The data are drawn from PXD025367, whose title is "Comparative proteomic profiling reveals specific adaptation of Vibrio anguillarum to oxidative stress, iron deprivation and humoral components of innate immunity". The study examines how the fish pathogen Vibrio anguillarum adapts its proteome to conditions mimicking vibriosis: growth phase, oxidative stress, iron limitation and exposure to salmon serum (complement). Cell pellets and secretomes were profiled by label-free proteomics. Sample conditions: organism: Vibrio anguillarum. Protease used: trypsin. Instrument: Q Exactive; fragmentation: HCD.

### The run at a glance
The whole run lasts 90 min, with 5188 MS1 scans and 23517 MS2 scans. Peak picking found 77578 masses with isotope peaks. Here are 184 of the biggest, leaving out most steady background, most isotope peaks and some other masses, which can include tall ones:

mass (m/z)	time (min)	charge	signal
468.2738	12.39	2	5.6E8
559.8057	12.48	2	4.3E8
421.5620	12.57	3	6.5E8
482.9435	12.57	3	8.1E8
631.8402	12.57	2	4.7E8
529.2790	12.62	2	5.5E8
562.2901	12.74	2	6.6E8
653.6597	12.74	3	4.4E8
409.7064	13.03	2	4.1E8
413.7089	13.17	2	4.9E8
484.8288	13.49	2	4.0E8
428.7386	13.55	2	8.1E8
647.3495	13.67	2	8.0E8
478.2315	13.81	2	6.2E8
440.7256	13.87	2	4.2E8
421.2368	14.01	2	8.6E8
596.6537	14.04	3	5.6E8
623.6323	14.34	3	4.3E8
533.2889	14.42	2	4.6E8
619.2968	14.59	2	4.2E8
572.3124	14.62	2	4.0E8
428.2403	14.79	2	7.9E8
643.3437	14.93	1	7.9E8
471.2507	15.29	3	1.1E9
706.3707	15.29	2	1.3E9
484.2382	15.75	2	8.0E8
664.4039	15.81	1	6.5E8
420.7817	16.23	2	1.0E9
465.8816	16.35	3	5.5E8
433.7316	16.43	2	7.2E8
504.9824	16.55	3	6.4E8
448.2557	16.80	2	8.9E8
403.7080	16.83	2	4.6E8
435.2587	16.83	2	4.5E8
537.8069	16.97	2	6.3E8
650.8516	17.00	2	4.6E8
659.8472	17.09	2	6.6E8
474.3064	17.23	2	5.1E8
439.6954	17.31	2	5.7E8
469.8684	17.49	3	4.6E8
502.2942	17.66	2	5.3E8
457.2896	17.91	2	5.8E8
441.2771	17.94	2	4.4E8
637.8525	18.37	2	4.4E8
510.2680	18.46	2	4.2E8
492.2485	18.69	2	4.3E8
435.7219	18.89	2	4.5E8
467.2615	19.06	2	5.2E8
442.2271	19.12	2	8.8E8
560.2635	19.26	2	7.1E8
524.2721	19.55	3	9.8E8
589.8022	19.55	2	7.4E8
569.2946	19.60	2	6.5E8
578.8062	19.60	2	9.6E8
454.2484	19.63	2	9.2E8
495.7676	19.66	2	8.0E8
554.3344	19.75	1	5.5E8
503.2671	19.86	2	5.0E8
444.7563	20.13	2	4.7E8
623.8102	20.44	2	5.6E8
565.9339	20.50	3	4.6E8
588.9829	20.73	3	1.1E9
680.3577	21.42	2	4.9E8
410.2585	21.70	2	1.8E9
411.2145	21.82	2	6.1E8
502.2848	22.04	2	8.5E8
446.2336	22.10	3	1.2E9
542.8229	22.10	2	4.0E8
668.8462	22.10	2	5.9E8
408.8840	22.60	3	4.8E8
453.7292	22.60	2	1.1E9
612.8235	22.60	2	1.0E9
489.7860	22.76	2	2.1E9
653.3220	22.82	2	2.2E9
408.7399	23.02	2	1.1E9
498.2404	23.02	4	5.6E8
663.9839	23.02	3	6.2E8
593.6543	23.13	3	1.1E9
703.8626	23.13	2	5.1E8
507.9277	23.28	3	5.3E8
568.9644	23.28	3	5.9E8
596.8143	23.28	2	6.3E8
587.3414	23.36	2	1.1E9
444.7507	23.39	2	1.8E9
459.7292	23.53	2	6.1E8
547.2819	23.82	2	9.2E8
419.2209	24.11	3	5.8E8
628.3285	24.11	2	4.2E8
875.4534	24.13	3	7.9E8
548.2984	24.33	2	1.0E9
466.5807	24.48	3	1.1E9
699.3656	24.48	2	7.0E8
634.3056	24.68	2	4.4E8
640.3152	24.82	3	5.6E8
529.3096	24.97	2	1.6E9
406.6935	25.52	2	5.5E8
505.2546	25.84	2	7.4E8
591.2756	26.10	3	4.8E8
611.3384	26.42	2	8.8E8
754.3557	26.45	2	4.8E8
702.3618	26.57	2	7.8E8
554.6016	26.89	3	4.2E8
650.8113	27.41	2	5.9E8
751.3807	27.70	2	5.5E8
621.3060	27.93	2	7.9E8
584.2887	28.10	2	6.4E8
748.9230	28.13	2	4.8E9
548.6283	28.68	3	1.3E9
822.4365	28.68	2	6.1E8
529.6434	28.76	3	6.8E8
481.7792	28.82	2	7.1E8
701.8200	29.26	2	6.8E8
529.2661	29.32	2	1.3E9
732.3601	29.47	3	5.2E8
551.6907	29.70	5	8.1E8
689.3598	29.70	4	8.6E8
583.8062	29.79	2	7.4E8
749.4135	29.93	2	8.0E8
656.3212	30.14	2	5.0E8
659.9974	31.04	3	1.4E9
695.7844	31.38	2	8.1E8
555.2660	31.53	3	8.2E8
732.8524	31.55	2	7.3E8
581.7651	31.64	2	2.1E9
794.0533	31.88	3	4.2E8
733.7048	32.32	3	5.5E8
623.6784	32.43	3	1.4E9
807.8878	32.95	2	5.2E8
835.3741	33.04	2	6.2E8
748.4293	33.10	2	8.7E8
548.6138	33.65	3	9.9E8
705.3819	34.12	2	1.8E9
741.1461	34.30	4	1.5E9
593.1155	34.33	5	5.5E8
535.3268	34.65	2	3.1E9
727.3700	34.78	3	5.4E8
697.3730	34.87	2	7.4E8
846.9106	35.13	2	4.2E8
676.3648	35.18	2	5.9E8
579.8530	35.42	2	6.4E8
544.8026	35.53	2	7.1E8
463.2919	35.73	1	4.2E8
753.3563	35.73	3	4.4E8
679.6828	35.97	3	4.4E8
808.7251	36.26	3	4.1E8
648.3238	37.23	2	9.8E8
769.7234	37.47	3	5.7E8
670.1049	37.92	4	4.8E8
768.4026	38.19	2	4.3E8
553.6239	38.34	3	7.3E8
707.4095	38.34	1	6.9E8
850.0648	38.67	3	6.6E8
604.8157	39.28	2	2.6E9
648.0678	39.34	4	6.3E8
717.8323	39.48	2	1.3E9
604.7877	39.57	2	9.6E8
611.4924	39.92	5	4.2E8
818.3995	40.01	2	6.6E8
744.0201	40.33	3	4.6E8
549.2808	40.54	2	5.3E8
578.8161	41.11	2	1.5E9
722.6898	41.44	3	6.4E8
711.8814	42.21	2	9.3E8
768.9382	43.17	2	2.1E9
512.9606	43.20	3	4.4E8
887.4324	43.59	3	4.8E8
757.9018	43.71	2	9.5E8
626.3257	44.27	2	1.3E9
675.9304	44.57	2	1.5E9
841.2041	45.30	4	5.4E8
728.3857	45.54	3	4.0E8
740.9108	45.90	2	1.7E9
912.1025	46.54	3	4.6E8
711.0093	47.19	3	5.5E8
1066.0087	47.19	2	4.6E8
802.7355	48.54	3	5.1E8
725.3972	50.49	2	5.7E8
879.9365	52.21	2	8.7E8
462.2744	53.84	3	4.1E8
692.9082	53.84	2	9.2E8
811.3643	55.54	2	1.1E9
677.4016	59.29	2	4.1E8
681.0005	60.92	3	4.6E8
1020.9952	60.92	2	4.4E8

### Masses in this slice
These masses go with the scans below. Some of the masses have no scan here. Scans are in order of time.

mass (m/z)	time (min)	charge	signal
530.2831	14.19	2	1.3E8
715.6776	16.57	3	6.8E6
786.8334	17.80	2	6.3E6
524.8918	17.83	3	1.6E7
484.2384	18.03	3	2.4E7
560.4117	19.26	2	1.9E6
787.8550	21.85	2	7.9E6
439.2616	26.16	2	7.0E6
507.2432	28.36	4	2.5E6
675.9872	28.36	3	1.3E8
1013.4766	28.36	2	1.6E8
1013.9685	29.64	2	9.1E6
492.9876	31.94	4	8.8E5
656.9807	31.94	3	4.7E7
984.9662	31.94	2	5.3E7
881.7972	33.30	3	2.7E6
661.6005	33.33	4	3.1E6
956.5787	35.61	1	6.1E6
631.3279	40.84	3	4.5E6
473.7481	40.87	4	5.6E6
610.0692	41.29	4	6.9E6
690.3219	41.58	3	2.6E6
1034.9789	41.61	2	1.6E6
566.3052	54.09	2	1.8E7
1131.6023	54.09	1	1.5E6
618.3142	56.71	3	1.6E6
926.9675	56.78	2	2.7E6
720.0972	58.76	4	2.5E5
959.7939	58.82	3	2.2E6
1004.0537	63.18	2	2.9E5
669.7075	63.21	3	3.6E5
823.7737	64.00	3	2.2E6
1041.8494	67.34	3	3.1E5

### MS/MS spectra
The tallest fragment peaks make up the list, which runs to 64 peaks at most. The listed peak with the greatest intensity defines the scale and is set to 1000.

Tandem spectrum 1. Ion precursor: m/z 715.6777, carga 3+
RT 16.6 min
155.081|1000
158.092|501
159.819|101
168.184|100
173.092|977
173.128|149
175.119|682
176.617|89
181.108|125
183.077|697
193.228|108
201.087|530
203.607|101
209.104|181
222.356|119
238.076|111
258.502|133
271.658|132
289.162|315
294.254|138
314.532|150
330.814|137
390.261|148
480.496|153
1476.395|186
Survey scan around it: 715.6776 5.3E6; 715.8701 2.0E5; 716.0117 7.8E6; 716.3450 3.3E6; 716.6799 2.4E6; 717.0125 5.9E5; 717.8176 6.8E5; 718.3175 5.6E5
Likeliest peptide: not identified

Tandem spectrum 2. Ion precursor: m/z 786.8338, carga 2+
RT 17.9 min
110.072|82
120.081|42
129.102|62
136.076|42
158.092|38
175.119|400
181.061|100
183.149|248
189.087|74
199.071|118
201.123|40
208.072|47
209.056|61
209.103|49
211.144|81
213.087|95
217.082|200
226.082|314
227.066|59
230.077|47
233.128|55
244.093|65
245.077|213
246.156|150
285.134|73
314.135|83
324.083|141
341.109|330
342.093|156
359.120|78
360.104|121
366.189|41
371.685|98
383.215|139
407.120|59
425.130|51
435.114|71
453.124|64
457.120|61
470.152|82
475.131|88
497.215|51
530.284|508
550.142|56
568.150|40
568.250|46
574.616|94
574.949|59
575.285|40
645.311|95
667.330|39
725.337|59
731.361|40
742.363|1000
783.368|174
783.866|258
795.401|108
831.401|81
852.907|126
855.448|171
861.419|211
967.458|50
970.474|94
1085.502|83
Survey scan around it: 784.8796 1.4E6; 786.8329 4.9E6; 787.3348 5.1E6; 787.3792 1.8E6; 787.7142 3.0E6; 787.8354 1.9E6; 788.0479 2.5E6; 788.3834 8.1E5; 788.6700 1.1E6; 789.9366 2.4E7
Likeliest peptide: ENDEDDIPDFHAR - 99%
Peaks accounted for: 110.072: H immonium | 120.081: F immonium | 158.092: y1-NH3 | 175.119: y1 | 183.149: internal-IP-CO | 209.103: internal-HA | 211.144: internal-IP | 213.087: internal-PD | 217.082: internal-DE-CO | 226.082: b2-H2O | 227.066: b2-NH3 | 230.077: internal-ND | 244.093: b2 | 245.077: internal-DE | 246.156: y2 | 285.134: internal-FH | 341.109: b3-H2O | 342.093: b3-NH3 | 359.120: b3 | 360.104: internal-DED | 366.189: y3-NH3 | 371.685: y6^2+ | 383.215: y3 | 470.152: b4-H2O | 475.131: internal-DEDD | 497.215: internal-PDFH | 530.284: y4 | 568.250: internal-PDFHA | 645.311: y5 | 725.337: y6-NH3 | 742.363: y6 | 855.448: y7 | 970.474: y8 | 1085.502: y9

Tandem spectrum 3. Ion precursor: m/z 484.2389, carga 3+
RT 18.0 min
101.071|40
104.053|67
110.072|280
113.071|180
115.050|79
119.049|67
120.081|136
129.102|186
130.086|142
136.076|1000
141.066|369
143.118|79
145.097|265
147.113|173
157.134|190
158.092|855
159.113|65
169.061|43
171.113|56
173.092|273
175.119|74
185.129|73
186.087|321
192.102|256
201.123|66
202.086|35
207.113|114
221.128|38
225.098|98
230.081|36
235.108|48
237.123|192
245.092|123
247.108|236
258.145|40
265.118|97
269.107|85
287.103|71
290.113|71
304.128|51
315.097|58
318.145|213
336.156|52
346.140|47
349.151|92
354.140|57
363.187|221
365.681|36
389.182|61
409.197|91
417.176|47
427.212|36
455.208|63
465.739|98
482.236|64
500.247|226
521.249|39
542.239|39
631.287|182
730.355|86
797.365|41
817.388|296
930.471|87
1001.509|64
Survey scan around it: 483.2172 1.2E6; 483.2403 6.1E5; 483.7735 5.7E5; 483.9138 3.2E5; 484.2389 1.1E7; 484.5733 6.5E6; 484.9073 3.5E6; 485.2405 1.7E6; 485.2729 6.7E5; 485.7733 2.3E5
Likeliest peptide: NAYTALSVMHSEK - 99%
Peaks accounted for: 104.053: M immonium | 110.072: H immonium | 129.102: y1-H2O | 130.086: y1-NH3 | 136.076: Y immonium | 147.113: y1 | 157.134: internal-AL-CO | 158.092: a2 | 169.061: b2-NH3 | 173.092: y3-H2O^2+ | 185.129: internal-AL | 186.087: b2 | 201.123: internal-LS | 207.113: internal-AY-CO | 225.098: internal-HS | 235.108: internal-AY | 237.123: internal-YT-CO | 247.108: internal-YT-H2O | 258.145: y2-H2O | 265.118: internal-YT | 269.107: internal-MH | 318.145: internal-AYT-H2O | 336.156: internal-AYT | 349.151: b3 | 354.140: internal-HSE | 363.187: y3 | 365.681: y6^2+ | 409.197: y7^2+ | 455.208: internal-SVMH | 465.739: y8^2+ | 482.236: y4-H2O | 500.247: y4 | 631.287: y5 | 730.355: y6 | 817.388: y7 | 930.471: y8 | 1001.509: y9

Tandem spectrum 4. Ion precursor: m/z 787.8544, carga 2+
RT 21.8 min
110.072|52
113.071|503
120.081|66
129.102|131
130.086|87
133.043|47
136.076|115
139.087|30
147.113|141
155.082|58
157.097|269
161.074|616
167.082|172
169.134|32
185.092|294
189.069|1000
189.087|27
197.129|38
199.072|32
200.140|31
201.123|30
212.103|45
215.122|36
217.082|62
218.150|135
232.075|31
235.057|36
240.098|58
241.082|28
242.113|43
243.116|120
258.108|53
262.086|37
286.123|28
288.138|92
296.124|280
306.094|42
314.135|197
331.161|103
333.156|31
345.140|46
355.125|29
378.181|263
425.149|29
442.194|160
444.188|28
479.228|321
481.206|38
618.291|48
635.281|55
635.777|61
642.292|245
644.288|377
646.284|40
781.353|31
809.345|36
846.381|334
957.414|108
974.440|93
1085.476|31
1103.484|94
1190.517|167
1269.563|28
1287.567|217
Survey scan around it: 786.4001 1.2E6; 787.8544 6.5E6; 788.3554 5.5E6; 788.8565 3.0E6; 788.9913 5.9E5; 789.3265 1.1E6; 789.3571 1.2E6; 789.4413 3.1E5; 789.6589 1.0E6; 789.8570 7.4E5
Likeliest peptide: GMVPSEQGFYTC(cam)AK - 99%
Peaks accounted for: 120.081: F immonium | 129.102: y1-H2O | 130.086: y1-NH3 | 133.043: C(cam) immonium | 136.076: Y immonium | 147.113: y1 | 157.097: internal-PS-CO | 161.074: a2 | 167.082: internal-PS-H2O | 169.134: internal-VP-CO | 185.092: internal-PS | 189.069: b2 | 189.087: internal-SE-CO | 197.129: internal-VP | 199.072: internal-SE-H2O | 200.140: y2-H2O | 201.123: y2-NH3 | 217.082: internal-SE | 218.150: y2 | 232.075: internal-C(cam)A | 240.098: internal-EQ-H2O | 258.108: internal-EQ | 262.086: internal-TC(cam) | 288.138: b3 | 296.124: internal-PSE-H2O | 314.135: internal-PSE | 333.156: internal-QGF | 345.140: internal-SEQ | 378.181: y3 | 425.149: internal-YTC(cam) | 442.194: internal-PSEQ | 479.228: y4 | 635.281: y11-H2O^2+ | 635.777: y11-NH3^2+ | 642.292: y5 | 644.288: y11^2+ | 646.284: internal-PSEQGF | 846.381: y7 | 957.414: y8-NH3 | 974.440: y8 | 1085.476: y9-H2O | 1103.484: y9 | 1190.517: y10 | 1269.563: y11-H2O | 1287.567: y11

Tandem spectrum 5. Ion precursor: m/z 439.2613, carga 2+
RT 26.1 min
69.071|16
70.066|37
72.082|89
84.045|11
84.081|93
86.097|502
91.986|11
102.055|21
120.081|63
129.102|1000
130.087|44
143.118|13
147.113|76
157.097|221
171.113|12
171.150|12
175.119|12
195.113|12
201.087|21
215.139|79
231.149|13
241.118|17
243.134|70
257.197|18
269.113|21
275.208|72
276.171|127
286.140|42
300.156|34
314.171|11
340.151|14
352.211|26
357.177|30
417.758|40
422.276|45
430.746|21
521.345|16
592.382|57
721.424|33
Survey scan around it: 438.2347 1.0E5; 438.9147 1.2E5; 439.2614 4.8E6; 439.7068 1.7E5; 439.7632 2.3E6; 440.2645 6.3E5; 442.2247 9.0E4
Likeliest peptide: (carb)-IEAVFKK - 85%
Peaks accounted for: 72.082: V immonium | 84.045: E-H2O immonium | 84.081: K-NH3 immonium | 86.097: L/I immonium | 102.055: E immonium | 120.081: F immonium | 129.102: a1 | 130.087: y1-NH3 | 143.118: internal-AV-CO | 147.113: y1 | 157.097: b1 | 171.113: internal-AV | 201.087: internal-EA | 257.197: y2-H2O | 275.208: y2 | 276.171: internal-FK | 286.140: b2 | 300.156: internal-EAV | 352.211: y6-H2O^2+ | 357.177: b3 | 422.276: y3 | 430.746: parent-NH3^2+ | 521.345: y4 | 592.382: y5 | 721.424: y6

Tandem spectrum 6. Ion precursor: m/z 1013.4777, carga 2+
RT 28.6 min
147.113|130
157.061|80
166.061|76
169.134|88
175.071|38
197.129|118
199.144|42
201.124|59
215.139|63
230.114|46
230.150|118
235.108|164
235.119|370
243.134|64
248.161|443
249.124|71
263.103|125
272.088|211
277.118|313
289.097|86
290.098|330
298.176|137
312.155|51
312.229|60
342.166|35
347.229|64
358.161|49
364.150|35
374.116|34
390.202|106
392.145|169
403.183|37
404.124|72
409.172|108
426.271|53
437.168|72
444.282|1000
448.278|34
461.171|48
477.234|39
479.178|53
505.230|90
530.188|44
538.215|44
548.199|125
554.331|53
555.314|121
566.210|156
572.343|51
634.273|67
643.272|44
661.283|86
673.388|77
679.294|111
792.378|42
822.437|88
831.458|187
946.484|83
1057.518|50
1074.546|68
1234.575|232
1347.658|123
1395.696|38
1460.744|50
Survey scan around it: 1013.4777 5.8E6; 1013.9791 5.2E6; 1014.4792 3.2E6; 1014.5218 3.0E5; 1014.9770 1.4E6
Likeliest peptide: SSDFELLC(cam)QDGTTQPVTK - 99%
Peaks accounted for: 147.113: y1 | 157.061: b2-H2O | 169.134: internal-PV-CO | 175.071: b2 | 197.129: internal-PV | 201.124: internal-VT | 215.139: internal-EL-CO | 230.114: internal-TQ | 230.150: y2-H2O | 235.108: internal-DF-CO | 243.134: internal-EL | 248.161: y2 | 249.124: internal-FE-CO | 263.103: internal-DF | 272.088: b3-H2O | 277.118: internal-FE | 289.097: internal-C(cam)Q | 290.098: b3 | 298.176: internal-PVT | 347.229: y3 | 390.202: internal-FEL | 392.145: internal-DFE | 404.124: internal-C(cam)QD | 409.172: a4 | 426.271: y4-H2O | 437.168: b4 | 444.282: y4 | 479.178: internal-SDFE | 505.230: internal-DFEL | 538.215: a5 | 548.199: b5-H2O | 554.331: y5-H2O | 555.314: y5-NH3 | 566.210: b5 | 572.343: y5 | 661.283: b6-H2O | 673.388: y6 | 679.294: b6 | 792.378: b7 | 831.458: y8 | 946.484: y9 | 1057.518: y10-NH3 | 1074.546: y10 | 1234.575: y11 | 1347.658: y12 | 1460.744: y13

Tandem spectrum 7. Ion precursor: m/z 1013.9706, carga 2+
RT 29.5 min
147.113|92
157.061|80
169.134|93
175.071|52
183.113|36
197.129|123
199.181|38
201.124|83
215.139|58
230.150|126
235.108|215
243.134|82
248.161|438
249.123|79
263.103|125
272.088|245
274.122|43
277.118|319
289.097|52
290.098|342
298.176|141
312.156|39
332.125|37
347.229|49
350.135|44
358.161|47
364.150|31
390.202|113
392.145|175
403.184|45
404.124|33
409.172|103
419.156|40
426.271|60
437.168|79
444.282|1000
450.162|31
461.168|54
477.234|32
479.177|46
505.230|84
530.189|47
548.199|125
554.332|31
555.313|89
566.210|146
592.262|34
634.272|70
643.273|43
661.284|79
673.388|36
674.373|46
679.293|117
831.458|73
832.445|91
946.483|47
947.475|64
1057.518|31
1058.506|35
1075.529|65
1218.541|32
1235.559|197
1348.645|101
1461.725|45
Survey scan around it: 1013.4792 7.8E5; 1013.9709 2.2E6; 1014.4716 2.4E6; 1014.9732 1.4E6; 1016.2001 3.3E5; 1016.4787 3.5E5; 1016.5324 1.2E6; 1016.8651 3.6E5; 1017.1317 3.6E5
Against scan 6, the neutral mass is about 0.99 Da heavier. Recurring here: scan 6's b6, y1, y2, y3, y4, y6, y8 and y9. Shifted by that mass: that scan's y10 to 1075.529, y11 to 1235.559, y12 to 1348.645, y13 to 1461.725.
Likeliest peptide: SSDFELLC(cam)Q(deam)DGTTQPVTK - 65%; or SSDFELLC(cam)QDGTTQ(deam)PVTK - 25%
Fragments explained for the leading candidate: 147.113: y1 | 157.061: b2-H2O | 169.134: internal-PV-CO | 175.071: b2 | 183.113: internal-VT-H2O | 197.129: internal-PV | 201.124: internal-VT | 215.139: internal-EL-CO | 230.150: y2-H2O | 235.108: internal-DF-CO | 243.134: internal-EL | 248.161: y2 | 249.123: internal-FE-CO | 263.103: internal-DF | 272.088: b3-H2O | 274.122: internal-LC(cam) | 277.118: internal-FE | 290.098: b3 | 298.176: internal-PVT | 332.125: internal-SDF-H2O | 347.229: y3 | 350.135: internal-SDF | 390.202: internal-FEL | 392.145: internal-DFE | 409.172: a4 | 419.156: b4-H2O | 426.271: y4-H2O | 437.168: b4 | 444.282: y4 | 479.177: internal-SDFE | 505.230: internal-DFEL | 548.199: b5-H2O | 554.332: y5-H2O | 555.313: y5-NH3 | 566.210: b5 | 661.284: b6-H2O | 673.388: y6 | 679.293: b6 | 831.458: y8 | 946.483: y9 | 1057.518: y10-H2O | 1058.506: y10-NH3 | 1075.529: y10 | 1218.541: y11-NH3 | 1235.559: y11 | 1348.645: y12 | 1461.725: y13

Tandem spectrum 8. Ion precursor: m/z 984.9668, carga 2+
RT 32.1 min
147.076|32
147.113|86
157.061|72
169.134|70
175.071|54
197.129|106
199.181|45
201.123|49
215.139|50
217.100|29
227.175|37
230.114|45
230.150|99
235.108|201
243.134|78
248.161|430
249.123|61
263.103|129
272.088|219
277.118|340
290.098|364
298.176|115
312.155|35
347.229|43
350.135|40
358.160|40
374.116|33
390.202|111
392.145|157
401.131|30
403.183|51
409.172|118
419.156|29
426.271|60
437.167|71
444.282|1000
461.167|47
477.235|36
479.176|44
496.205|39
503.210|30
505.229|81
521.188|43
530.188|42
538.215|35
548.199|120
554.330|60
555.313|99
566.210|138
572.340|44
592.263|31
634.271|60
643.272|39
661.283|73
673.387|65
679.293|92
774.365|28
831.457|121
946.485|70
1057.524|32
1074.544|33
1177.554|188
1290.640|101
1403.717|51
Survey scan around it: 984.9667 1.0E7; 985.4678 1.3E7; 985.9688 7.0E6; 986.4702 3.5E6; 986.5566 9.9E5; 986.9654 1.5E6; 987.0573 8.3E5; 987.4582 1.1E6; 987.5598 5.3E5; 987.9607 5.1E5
Against scan 6, the neutral mass is about 57.02 Da lighter. Recurring here: scan 6's y2, y3, y4, y5, y6, y8, y9 and y10. Moved by the same mass: that scan's y11 to 1177.554, y12 to 1290.640, y13 to 1403.717.
Likeliest peptide: SSDFELLCQDGTTQPVTK - 99%
Peaks accounted for: 147.076: a2 | 147.113: y1 | 157.061: b2-H2O | 169.134: internal-PV-CO | 175.071: b2 | 197.129: internal-PV | 199.181: internal-LL-CO | 201.123: internal-VT | 215.139: internal-EL-CO | 217.100: internal-LC | 227.175: internal-LL | 230.114: internal-TQ | 230.150: y2-H2O | 235.108: internal-DF-CO | 243.134: internal-EL | 248.161: y2 | 249.123: internal-FE-CO | 263.103: internal-DF | 272.088: b3-H2O | 277.118: internal-FE | 290.098: b3 | 298.176: internal-PVT | 347.229: y3 | 350.135: internal-SDF | 390.202: internal-FEL | 392.145: internal-DFE | 409.172: a4 | 419.156: b4-H2O | 426.271: y4-H2O | 437.167: b4 | 444.282: y4 | 479.176: internal-SDFE | 505.229: internal-DFEL | 538.215: a5 | 548.199: b5-H2O | 554.330: y5-H2O | 555.313: y5-NH3 | 566.210: b5 | 572.340: y5 | 661.283: b6-H2O | 673.387: y6 | 679.293: b6 | 774.365: b7-H2O | 831.457: y8 | 946.485: y9 | 1057.524: y10-NH3 | 1074.544: y10 | 1177.554: y11 | 1290.640: y12 | 1403.717: y13

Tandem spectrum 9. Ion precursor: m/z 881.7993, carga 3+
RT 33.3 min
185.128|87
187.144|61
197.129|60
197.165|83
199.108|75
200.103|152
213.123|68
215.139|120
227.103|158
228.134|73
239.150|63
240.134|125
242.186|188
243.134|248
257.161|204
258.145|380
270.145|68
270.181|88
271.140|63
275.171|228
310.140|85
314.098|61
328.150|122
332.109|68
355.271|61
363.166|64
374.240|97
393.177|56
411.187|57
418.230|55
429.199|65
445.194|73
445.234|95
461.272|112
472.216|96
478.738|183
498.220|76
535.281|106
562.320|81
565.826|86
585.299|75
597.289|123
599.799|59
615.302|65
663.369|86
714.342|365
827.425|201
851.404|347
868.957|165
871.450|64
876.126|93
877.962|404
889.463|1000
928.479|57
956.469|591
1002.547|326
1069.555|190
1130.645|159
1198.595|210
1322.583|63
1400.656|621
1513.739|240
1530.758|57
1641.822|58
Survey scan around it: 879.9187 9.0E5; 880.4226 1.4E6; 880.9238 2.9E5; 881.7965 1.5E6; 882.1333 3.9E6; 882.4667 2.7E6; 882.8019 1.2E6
Likeliest peptide: RGEELELELESDIKLPETTSVQK - 99%
Peaks accounted for: 199.108: internal-PE-CO | 215.139: internal-EL-CO | 227.103: internal-PE | 228.134: internal-VQ | 242.186: internal-IK | 243.134: internal-EL | 257.161: y2-H2O | 258.145: y2-NH3 | 275.171: y2 | 310.140: internal-PET-H2O | 314.098: internal-ESD-H2O | 328.150: internal-PET | 332.109: internal-ESD | 355.271: internal-IKL | 374.240: y3 | 429.199: internal-GEEL | 445.194: internal-LESD | 445.234: y8^2+ | 461.272: y4 | 472.216: b4 | 478.738: b8^2+ | 535.281: b9^2+ | 562.320: y5 | 565.826: y10^2+ | 585.299: b5 | 599.799: b10^2+ | 615.302: internal-PETTSV | 663.369: y6 | 714.342: b6 | 827.425: b7 | 868.957: b15-H2O^2+ | 871.450: y8-H2O | 876.126: parent-NH3^3+ | 877.962: b15^2+ | 889.463: y8 | 928.479: a8 | 956.469: b8 | 1002.547: y9 | 1069.555: b9 | 1130.645: y10 | 1198.595: b10 | 1400.656: b12 | 1513.739: b13 | 1641.822: b14

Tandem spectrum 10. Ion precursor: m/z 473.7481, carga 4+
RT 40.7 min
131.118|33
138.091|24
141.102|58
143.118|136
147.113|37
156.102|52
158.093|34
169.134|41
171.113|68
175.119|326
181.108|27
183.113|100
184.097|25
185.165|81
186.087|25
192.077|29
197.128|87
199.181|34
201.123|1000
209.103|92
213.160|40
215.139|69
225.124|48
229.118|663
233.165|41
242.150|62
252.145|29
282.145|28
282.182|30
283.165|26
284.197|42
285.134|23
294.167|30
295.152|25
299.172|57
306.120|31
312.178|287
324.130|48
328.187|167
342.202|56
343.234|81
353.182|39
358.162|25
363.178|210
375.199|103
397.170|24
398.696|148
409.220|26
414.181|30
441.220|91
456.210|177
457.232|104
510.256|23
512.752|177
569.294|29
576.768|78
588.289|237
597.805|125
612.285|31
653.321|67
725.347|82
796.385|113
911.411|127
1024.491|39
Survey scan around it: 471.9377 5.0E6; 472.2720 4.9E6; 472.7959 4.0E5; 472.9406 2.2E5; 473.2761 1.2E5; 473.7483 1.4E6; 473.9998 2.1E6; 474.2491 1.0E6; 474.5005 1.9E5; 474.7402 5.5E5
Likeliest peptide: DLVELQGLIDAHFEHR - 99%
Peaks accounted for: 143.118: internal-GL-CO | 158.093: y1-NH3 | 171.113: internal-GL | 175.119: y1 | 181.108: internal-AH-CO | 185.165: internal-LV-CO | 186.087: internal-QG | 201.123: a2 | 209.103: internal-AH | 213.160: internal-LV | 229.118: b2 | 242.150: internal-LQ | 284.197: internal-GLI | 285.134: internal-HF | 294.167: y2-H2O | 295.152: y2-NH3 | 299.172: internal-LQG | 312.178: y2 | 324.130: internal-DAH | 328.187: b3 | 342.202: internal-LVE | 363.178: y5^2+ | 398.696: y6^2+ | 441.220: y3 | 456.210: y7^2+ | 457.232: b4 | 512.752: y8^2+ | 569.294: y9^2+ | 588.289: y4 | 597.805: y10^2+ | 653.321: y11-NH3^2+ | 725.347: y5 | 796.385: y6 | 911.411: y7 | 1024.491: y8

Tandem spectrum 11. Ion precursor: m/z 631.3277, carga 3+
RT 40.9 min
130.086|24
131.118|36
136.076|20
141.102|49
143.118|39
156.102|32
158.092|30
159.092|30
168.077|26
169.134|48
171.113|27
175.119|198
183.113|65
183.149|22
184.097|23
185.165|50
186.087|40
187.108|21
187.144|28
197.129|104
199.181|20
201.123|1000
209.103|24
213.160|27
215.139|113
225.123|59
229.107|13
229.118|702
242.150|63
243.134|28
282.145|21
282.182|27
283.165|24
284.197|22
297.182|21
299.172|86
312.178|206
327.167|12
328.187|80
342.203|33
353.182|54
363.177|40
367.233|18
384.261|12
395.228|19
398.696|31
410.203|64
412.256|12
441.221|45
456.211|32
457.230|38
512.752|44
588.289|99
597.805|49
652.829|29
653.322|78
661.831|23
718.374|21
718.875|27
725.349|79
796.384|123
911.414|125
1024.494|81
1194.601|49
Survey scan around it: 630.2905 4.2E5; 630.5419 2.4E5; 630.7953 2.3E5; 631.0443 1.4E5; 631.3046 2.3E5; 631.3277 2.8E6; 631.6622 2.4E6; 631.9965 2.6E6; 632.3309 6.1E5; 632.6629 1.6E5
Same neutral mass as scan 10, at another charge and at about the same time. Recurring here: that scan's y5^2+, y6, y6^2+, y7, y7^2+, y8, y8^2+ and y10^2+.
Likeliest peptide: DLVELQGLIDAHFEHR - 99%
Peaks accounted for: 143.118: internal-GL-CO | 158.092: y1-NH3 | 171.113: internal-GL | 175.119: y1 | 185.165: internal-LV-CO | 186.087: internal-QG | 201.123: a2 | 209.103: internal-AH | 213.160: internal-LV | 215.139: internal-EL-CO | 225.123: internal-EL-H2O | 229.118: b2 | 242.150: internal-LQ | 243.134: internal-EL | 284.197: internal-GLI | 299.172: internal-LQG | 312.178: y2 | 328.187: b3 | 342.203: internal-LVE | 363.177: y5^2+ | 398.696: y6^2+ | 412.256: internal-LQGL | 441.221: y3 | 456.211: y7^2+ | 457.230: b4 | 512.752: y8^2+ | 588.289: y4 | 597.805: y10^2+ | 652.829: y11-H2O^2+ | 653.322: y11-NH3^2+ | 661.831: y11^2+ | 718.374: y12^2+ | 718.875: y12^2+ isotope | 725.349: y5 | 796.384: y6 | 911.414: y7 | 1024.494: y8 | 1194.601: y10

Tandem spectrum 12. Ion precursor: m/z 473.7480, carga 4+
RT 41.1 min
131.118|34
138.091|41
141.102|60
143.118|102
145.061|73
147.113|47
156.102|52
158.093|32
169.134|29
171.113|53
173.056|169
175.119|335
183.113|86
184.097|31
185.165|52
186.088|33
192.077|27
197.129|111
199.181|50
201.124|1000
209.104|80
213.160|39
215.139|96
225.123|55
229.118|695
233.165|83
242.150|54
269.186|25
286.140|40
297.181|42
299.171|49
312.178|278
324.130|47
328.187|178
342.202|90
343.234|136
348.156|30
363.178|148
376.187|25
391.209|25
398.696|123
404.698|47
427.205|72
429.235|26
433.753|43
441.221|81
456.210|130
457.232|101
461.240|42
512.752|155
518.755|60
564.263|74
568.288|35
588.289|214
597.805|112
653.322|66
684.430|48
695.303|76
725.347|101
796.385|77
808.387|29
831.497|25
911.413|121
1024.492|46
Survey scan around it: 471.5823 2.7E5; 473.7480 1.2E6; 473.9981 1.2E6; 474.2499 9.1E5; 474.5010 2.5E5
Same precursor as scan 10 and at about the same time. Recurring here: scan 10's y5^2+, y6, y6^2+, y7, y7^2+, y8, y8^2+ and y10^2+.
Likeliest peptide: DLVELQGLIDAHFEHR - 99%
Peaks accounted for: 143.118: internal-GL-CO | 158.093: y1-NH3 | 171.113: internal-GL | 175.119: y1 | 185.165: internal-LV-CO | 186.088: internal-QG | 201.124: a2 | 209.104: internal-AH | 213.160: internal-LV | 229.118: b2 | 242.150: internal-LQ | 299.171: internal-LQG | 312.178: y2 | 324.130: internal-DAH | 328.187: b3 | 342.202: internal-LVE | 363.178: y5^2+ | 398.696: y6^2+ | 429.235: a4 | 441.221: y3 | 456.210: y7^2+ | 457.232: b4 | 512.752: y8^2+ | 588.289: y4 | 597.805: y10^2+ | 653.322: y11-NH3^2+ | 725.347: y5 | 796.385: y6 | 911.413: y7 | 1024.492: y8

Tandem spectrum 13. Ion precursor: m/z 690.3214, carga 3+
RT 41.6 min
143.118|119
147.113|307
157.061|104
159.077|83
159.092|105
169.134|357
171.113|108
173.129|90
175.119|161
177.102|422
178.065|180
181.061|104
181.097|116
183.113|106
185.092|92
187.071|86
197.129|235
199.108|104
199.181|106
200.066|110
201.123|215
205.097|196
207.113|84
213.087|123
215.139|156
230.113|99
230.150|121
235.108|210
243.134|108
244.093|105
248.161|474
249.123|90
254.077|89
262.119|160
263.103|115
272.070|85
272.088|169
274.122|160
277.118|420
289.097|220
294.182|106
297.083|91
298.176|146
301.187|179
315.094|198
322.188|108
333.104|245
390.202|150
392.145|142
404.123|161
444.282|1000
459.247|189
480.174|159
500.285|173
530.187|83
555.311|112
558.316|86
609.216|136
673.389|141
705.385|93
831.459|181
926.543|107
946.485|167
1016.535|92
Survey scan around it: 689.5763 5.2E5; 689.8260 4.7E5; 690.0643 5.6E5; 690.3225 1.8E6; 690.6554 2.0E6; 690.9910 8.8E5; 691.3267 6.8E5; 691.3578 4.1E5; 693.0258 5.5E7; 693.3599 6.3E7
Compared with scan 6, the neutral mass is about 43.00 Da heavier. The peaks in common include scan 6's y1, y2, y4, y6, y8 and y9. Moved by the same mass: scan 6's b3 to 333.104, b4 to 480.174, b5 to 609.216.
Likeliest peptide: (carb)-SSDFELLC(cam)QDGTTQPVTK - 90%
Peaks accounted for: 147.113: y1 | 200.066: b2-H2O | 230.150: y2-H2O | 248.161: y2 | 298.176: internal-PVT | 315.094: b3-H2O | 333.104: b3 | 390.202: internal-FEL | 392.145: internal-DFE | 404.123: internal-C(cam)QD | 444.282: y4 | 480.174: b4 | 555.311: y5-NH3 | 609.216: b5 | 673.389: y6 | 831.459: y8 | 946.485: y9

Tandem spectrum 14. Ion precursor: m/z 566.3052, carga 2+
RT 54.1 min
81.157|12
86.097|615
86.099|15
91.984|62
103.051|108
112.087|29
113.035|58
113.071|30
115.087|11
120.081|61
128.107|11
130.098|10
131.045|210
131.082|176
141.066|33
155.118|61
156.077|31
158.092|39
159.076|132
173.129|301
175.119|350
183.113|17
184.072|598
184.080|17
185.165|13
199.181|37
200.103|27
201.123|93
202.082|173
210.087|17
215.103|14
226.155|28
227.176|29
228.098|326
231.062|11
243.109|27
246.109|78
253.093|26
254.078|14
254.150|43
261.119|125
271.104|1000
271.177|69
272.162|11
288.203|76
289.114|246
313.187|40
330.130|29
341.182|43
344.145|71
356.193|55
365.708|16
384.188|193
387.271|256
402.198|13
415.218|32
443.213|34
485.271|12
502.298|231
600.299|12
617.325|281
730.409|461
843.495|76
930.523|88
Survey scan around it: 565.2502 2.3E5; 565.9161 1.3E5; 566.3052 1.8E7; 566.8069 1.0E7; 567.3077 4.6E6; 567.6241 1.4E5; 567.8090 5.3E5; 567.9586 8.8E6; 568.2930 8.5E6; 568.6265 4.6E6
Likeliest peptide: (carb)-SASILDDVLR - 90%
Peaks accounted for: 86.097: L/I immonium | 103.051: a1 | 112.087: R-NH3 immonium | 131.045: b1 | 131.082: internal-AS-CO | 141.066: internal-AS-H2O | 158.092: y1-NH3 | 159.076: internal-AS | 173.129: internal-SI-CO | 175.119: y1 | 183.113: internal-SI-H2O | 184.072: b2-H2O | 199.181: internal-IL-CO | 201.123: internal-SI | 202.082: b2 | 215.103: internal-DV | 227.176: internal-IL | 231.062: internal-DD | 254.150: internal-ASI-H2O | 261.119: a3 | 271.104: b3-H2O | 271.177: y2-NH3 | 272.162: internal-ASI | 288.203: y2 | 289.114: b3 | 330.130: internal-DDV | 344.145: internal-LDD | 365.708: y6^2+ | 384.188: b4-H2O | 387.271: y3 | 402.198: b4 | 443.213: internal-LDDV | 485.271: y4-NH3 | 502.298: y4 | 600.299: y5-NH3 | 617.325: y5 | 730.409: y6 | 843.495: y7 | 930.523: y8

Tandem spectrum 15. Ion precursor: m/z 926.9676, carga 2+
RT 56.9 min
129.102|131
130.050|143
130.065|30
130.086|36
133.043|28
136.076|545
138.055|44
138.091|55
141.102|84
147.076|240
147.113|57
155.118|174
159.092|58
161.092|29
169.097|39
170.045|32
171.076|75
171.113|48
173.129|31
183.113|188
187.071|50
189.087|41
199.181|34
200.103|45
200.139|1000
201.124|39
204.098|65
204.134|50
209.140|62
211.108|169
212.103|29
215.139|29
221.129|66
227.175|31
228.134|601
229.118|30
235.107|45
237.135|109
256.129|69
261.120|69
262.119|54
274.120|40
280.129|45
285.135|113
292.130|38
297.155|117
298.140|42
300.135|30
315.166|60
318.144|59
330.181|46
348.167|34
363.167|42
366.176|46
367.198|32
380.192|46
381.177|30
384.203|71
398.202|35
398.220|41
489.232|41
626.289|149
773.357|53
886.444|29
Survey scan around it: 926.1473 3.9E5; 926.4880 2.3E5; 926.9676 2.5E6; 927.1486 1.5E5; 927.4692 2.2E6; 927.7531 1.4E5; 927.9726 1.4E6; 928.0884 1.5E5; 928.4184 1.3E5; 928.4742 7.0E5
Likeliest peptide: NLSTFSGFLLFHVEGGQ - 99%
Peaks accounted for: 130.050: y1-NH3 | 147.076: y1 | 161.092: internal-ST-CO | 171.076: internal-ST-H2O | 173.129: internal-LS-CO | 183.113: internal-LS-H2O | 187.071: y2-NH3 | 189.087: internal-ST | 199.181: internal-LL-CO | 200.139: a2 | 201.124: internal-LS | 204.098: y2 | 209.140: internal-HV-CO | 211.108: b2-NH3 | 227.175: internal-LL | 228.134: b2 | 229.118: internal-VE | 235.107: internal-FS | 237.135: internal-HV | 261.120: y3 | 274.120: internal-FSG-H2O | 285.135: internal-FH | 292.130: internal-FSG | 297.155: b3-H2O | 298.140: b3-NH3 | 315.166: b3 | 348.167: internal-HVE-H2O | 366.176: internal-HVE | 384.203: internal-FHV | 398.202: b4-H2O | 398.220: internal-LFH | 489.232: y5 | 626.289: y6 | 773.357: y7 | 886.444: y8

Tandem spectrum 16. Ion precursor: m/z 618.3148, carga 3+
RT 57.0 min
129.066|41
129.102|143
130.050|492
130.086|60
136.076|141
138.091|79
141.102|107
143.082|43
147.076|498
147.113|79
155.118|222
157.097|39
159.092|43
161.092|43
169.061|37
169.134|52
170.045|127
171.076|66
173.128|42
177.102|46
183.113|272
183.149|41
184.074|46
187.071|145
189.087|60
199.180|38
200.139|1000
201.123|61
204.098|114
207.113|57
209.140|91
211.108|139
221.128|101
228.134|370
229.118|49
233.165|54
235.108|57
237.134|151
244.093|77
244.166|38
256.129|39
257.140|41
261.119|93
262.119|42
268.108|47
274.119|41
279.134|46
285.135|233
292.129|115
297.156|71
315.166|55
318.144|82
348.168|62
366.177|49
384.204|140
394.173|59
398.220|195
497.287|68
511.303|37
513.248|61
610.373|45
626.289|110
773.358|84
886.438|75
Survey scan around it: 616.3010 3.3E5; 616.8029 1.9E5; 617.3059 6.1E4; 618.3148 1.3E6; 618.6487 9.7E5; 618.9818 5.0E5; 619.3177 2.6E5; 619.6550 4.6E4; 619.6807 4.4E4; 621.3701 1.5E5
Same neutral mass as scan 15, at another charge and at about the same time. Shared peaks include that scan's b2, b3, y1, y2, y3, y6, y7 and y8.
Likeliest peptide: NLSTFSGFLLFHVEGGQ - 99%
Peaks accounted for: 129.066: y1-H2O | 130.050: y1-NH3 | 147.076: y1 | 161.092: internal-ST-CO | 171.076: internal-ST-H2O | 173.128: internal-LS-CO | 183.113: internal-LS-H2O | 187.071: y2-NH3 | 189.087: internal-ST | 200.139: a2 | 201.123: internal-LS | 204.098: y2 | 207.113: internal-FS-CO | 209.140: internal-HV-CO | 211.108: b2-NH3 | 228.134: b2 | 229.118: internal-VE | 235.108: internal-FS | 237.134: internal-HV | 244.093: y3-NH3 | 257.140: internal-FH-CO | 261.119: y3 | 274.119: internal-FSG-H2O | 285.135: internal-FH | 292.129: internal-FSG | 297.156: b3-H2O | 315.166: b3 | 348.168: internal-HVE-H2O | 366.177: internal-HVE | 384.204: internal-FHV | 398.220: internal-LFH | 497.287: internal-LFHV | 511.303: internal-LLFH | 513.248: internal-FHVE | 626.289: y6 | 773.358: y7 | 886.438: y8

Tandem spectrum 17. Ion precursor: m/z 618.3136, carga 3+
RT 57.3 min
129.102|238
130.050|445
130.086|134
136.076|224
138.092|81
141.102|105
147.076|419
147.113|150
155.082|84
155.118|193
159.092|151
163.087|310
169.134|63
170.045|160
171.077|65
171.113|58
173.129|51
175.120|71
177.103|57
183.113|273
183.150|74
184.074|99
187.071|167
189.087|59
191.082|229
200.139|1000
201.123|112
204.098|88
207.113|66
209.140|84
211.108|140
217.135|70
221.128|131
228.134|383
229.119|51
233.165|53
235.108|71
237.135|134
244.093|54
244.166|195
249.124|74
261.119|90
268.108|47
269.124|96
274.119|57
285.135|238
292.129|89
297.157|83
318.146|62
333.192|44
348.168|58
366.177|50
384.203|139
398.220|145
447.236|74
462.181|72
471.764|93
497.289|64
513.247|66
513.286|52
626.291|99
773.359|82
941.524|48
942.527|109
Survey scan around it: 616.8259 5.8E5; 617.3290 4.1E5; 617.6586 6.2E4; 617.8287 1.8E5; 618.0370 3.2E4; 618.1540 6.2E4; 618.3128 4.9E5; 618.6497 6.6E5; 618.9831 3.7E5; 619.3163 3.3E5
The same neutral mass as scan 15, at another charge and at about the same time. The peaks in common include that scan's b2, y1, y2, y3, y6 and y7.
Likeliest peptide: NLSTFSGFLLFHVEGGQ - 90%
Peaks accounted for: 130.050: y1-NH3 | 147.076: y1 | 187.071: y2-NH3 | 200.139: a2 | 204.098: y2 | 211.108: b2-NH3 | 228.134: b2 | 244.093: y3-NH3 | 261.119: y3 | 274.119: internal-FSG-H2O | 292.129: internal-FSG | 297.157: b3-H2O | 348.168: internal-HVE-H2O | 366.177: internal-HVE | 384.203: internal-FHV | 398.220: internal-LFH | 497.289: internal-LFHV | 513.247: internal-FHVE | 626.291: y6 | 773.359: y7

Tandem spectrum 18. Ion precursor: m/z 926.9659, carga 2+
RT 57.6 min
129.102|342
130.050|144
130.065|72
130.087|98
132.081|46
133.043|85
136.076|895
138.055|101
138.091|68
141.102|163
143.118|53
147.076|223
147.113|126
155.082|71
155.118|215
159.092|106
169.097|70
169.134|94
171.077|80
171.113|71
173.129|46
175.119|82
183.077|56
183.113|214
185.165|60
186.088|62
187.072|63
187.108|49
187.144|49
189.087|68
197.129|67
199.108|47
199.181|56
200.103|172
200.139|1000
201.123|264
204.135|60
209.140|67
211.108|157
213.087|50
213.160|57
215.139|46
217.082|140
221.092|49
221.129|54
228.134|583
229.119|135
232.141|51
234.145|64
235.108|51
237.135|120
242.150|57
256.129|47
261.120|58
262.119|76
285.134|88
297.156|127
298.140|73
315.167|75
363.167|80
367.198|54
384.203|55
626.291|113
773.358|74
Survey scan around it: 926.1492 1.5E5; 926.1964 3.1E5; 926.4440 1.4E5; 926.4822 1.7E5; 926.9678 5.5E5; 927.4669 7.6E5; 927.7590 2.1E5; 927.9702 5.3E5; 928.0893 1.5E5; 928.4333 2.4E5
The same neutral mass as scan 17, in a different charge state and at about the same time. The peaks in common include scan 17's b2, y1, y3, y6 and y7.
Likeliest peptide: NLSTFSGFLLFHVEGGQ - 90%
Peaks accounted for: 130.050: y1-NH3 | 147.076: y1 | 186.088: y2-H2O | 187.072: y2-NH3 | 200.139: a2 | 211.108: b2-NH3 | 228.134: b2 | 261.120: y3 | 297.156: b3-H2O | 298.140: b3-NH3 | 315.167: b3 | 384.203: internal-FHV | 626.291: y6 | 773.358: y7

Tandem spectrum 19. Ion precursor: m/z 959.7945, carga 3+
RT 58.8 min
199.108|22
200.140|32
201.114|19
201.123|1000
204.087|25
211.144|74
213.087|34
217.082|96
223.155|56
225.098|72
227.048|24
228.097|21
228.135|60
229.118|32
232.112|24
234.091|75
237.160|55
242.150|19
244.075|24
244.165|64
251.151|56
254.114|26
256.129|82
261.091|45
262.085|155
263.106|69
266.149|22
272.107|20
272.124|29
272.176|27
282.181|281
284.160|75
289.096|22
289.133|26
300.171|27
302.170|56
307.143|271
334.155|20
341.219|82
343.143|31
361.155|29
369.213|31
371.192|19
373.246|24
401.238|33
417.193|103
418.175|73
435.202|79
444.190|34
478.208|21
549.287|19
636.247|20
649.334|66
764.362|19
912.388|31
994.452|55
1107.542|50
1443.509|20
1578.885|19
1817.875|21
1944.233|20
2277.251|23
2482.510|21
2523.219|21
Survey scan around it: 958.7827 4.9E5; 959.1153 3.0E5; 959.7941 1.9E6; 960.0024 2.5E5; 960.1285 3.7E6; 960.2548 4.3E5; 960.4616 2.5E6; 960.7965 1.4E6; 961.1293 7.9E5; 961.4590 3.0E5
Likeliest peptide: VTVTC(cam)TSGFWIFFSHLTEDTIQC(cam)K - 90%
Peaks accounted for: 201.123: b2 | 217.082: internal-DT | 223.155: internal-HL-CO | 225.098: internal-SH | 234.091: internal-TC(cam)-CO | 242.150: internal-IQ | 244.075: internal-TC(cam)-H2O | 251.151: internal-HL | 262.085: internal-TC(cam) | 272.176: internal-WI-CO | 282.181: b3-H2O | 284.160: internal-TVT-H2O | 289.096: internal-QC(cam) | 289.133: y2-H2O | 300.171: internal-WI | 302.170: internal-TVT | 307.143: y2 | 334.155: internal-FW | 343.143: internal-VTC(cam)-H2O | 361.155: internal-VTC(cam) | 373.246: a4 | 401.238: b4 | 417.193: y3-H2O | 418.175: y3-NH3 | 435.202: y3 | 478.208: internal-SGFW | 649.334: y5 | 764.362: y6 | 994.452: y8 | 1107.542: y9

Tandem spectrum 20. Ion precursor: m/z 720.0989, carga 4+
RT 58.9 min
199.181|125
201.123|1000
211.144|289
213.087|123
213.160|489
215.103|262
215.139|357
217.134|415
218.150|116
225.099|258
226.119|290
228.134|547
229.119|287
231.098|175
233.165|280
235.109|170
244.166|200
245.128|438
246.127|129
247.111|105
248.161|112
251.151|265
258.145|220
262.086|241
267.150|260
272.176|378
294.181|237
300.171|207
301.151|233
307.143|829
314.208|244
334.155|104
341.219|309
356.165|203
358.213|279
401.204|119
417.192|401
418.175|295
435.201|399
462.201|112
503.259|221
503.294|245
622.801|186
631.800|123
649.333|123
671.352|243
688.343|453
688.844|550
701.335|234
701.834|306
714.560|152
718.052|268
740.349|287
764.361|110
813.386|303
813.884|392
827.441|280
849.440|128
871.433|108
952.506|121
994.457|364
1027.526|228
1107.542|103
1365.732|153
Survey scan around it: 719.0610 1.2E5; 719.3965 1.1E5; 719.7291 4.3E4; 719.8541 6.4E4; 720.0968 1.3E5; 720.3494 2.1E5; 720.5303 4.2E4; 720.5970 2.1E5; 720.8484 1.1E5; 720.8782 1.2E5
The same neutral mass as scan 19, in a different charge state and at about the same time. The peaks in common include that scan's b2, y2, y3, y5, y6, y8 and y9.
Likeliest peptide: VTVTC(cam)TSGFWIFFSHLTEDTIQC(cam)K - 90%
Peaks accounted for: 201.123: b2 | 307.143: y2 | 417.192: y3-H2O | 418.175: y3-NH3 | 435.201: y3 | 462.201: internal-TVTC(cam) | 622.801: y10^2+ | 649.333: y5 | 764.361: y6 | 813.386: y13^2+ | 813.884: y13^2+ isotope | 994.457: y8 | 1107.542: y9

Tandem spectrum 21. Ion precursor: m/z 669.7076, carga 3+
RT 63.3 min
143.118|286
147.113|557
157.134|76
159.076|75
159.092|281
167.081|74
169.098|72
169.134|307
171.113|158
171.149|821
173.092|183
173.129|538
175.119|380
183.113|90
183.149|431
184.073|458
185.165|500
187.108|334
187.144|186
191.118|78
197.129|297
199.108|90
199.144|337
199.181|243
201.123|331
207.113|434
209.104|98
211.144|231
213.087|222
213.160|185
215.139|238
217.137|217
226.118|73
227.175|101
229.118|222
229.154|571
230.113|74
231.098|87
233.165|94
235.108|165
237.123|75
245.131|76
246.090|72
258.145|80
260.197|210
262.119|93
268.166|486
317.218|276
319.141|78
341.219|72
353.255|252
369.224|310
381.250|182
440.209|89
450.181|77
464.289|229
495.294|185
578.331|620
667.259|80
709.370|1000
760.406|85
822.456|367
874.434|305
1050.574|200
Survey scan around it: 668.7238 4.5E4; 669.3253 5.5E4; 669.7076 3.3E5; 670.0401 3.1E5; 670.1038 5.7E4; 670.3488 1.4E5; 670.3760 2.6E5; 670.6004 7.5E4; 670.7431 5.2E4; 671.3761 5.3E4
Likeliest peptide: VVPLGLNTYDLIMNFGIK - 99%
Peaks accounted for: 147.113: y1 | 171.149: a2 | 199.144: b2 | 260.197: y2 | 268.166: internal-PLG | 317.218: y3 | 319.141: internal-NFG | 381.250: internal-PLGL | 450.181: internal-MNFG | 464.289: y4 | 495.294: internal-PLGLN | 578.331: y5 | 709.370: y6 | 822.456: y7 | 1050.574: y9

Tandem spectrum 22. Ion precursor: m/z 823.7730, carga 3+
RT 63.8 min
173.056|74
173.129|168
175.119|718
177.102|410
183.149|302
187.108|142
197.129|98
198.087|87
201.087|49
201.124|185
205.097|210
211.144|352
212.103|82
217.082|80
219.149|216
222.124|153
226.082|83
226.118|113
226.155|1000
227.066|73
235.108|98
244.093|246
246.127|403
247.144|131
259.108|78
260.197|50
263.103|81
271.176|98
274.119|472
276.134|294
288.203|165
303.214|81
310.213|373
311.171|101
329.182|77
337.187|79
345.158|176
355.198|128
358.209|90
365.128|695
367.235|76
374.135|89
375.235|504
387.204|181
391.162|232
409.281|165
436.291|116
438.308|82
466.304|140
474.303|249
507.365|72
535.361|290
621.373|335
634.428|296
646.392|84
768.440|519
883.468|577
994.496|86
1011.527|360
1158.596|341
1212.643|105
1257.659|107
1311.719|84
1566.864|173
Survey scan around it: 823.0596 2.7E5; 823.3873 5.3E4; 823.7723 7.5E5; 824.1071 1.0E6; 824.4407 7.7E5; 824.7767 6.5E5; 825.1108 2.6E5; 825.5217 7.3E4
Likeliest peptide: GFC(cam)IAEPKPLVVFQDFFVSLR - 99%
Peaks accounted for: 173.129: internal-SL-CO | 175.119: y1 | 177.102: a2 | 183.149: internal-PL-CO | 187.108: internal-VS | 201.087: internal-AE | 201.124: internal-SL | 205.097: b2 | 211.144: internal-PL | 219.149: internal-VF-CO | 226.155: internal-PK | 235.108: internal-DF-CO | 244.093: internal-QD | 246.127: internal-C(cam)I-CO | 247.144: internal-VF | 263.103: internal-DF | 271.176: y2-NH3 | 274.119: internal-C(cam)I | 276.134: internal-FQ | 288.203: y2 | 310.213: internal-PLV | 337.187: internal-EPK-H2O | 345.158: internal-C(cam)IA | 355.198: internal-EPK | 358.209: y3-NH3 | 365.128: b3 | 375.235: y3 | 391.162: internal-FQD | 409.281: internal-PLVV | 436.291: internal-PKPL | 438.308: internal-KPLV | 474.303: y4 | 535.361: internal-PKPLV | 621.373: y5 | 634.428: internal-PKPLVV | 768.440: y6 | 883.468: y7 | 994.496: y8-NH3 | 1011.527: y8 | 1158.596: y9 | 1212.643: b11 | 1257.659: y10 | 1311.719: b12 | 1566.864: y13

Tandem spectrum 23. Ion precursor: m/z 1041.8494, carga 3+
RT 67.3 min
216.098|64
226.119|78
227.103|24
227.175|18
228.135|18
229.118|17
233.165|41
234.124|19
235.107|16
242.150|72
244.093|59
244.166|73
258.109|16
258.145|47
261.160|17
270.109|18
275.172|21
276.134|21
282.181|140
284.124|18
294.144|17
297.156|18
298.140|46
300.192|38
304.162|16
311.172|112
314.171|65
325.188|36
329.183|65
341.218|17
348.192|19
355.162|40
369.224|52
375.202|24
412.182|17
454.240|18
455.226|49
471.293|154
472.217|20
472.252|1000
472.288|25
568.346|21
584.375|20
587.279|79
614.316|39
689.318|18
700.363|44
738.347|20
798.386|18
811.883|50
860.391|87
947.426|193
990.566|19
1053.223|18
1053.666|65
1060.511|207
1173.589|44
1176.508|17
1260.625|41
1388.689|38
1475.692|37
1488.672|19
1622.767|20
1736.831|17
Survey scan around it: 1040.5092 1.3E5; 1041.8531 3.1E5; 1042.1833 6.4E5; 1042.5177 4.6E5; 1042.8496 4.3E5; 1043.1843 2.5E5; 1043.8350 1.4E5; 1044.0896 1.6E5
Likeliest peptide: VTVFQTNAHYAENFIQSIISC(cam)IDPAER - 99%
Peaks accounted for: 216.098: internal-TN | 227.175: internal-II | 229.118: internal-ID | 233.165: internal-FI-CO | 235.107: internal-YA | 242.150: internal-IQ | 244.093: internal-EN | 261.160: internal-FI | 276.134: internal-FQ | 282.181: b3-H2O | 284.124: internal-DPA | 294.144: y5^2+ | 298.140: internal-PAE | 300.192: b3 | 304.162: y2 | 311.172: internal-IQS-H2O | 329.183: internal-IQS | 348.192: internal-TVF | 375.202: y3 | 454.240: y4-H2O | 455.226: y4-NH3 | 472.252: y4 | 587.279: y5 | 700.363: y6 | 738.347: b13^2+ | 811.883: b14^2+ | 860.391: y7 | 947.426: y8 | 1060.511: y9 | 1173.589: y10 | 1260.625: y11 | 1388.689: y12 | 1475.692: b13 | 1622.767: b14

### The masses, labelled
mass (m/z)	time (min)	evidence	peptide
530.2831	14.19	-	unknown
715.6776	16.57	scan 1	unknown
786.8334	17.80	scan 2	ENDEDDIPDFHAR
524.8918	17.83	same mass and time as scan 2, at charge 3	ENDEDDIPDFHAR
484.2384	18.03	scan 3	NAYTALSVMHSEK
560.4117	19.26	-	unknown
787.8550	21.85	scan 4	GMVPSEQGFYTC(cam)AK
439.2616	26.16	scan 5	(carb)-IEAVFKK
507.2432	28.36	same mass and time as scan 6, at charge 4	SSDFELLC(cam)QDGTTQPVTK
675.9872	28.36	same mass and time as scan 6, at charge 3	SSDFELLC(cam)QDGTTQPVTK
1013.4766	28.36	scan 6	SSDFELLC(cam)QDGTTQPVTK
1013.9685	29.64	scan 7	SSDFELLC(cam)Q(deam)DGTTQPVTK (site uncertain)
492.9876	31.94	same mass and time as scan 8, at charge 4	SSDFELLCQDGTTQPVTK
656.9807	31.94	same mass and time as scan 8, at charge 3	SSDFELLCQDGTTQPVTK
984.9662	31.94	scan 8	SSDFELLCQDGTTQPVTK
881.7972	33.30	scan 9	RGEELELELESDIKLPETTSVQK
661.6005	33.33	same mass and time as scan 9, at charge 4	RGEELELELESDIKLPETTSVQK
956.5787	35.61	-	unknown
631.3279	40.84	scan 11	DLVELQGLIDAHFEHR
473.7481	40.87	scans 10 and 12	DLVELQGLIDAHFEHR
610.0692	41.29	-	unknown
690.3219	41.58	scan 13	(carb)-SSDFELLC(cam)QDGTTQPVTK
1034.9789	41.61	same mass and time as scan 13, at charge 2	(carb)-SSDFELLC(cam)QDGTTQPVTK
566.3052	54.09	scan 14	(carb)-SASILDDVLR
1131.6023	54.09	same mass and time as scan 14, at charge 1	(carb)-SASILDDVLR
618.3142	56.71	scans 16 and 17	NLSTFSGFLLFHVEGGQ
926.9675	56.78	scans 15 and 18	NLSTFSGFLLFHVEGGQ
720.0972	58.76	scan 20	VTVTC(cam)TSGFWIFFSHLTEDTIQC(cam)K
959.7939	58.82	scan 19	VTVTC(cam)TSGFWIFFSHLTEDTIQC(cam)K
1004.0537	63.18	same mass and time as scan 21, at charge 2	VVPLGLNTYDLIMNFGIK
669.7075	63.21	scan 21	VVPLGLNTYDLIMNFGIK
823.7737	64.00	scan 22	GFC(cam)IAEPKPLVVFQDFFVSLR
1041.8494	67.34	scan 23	VTVFQTNAHYAENFIQSIISC(cam)IDPAER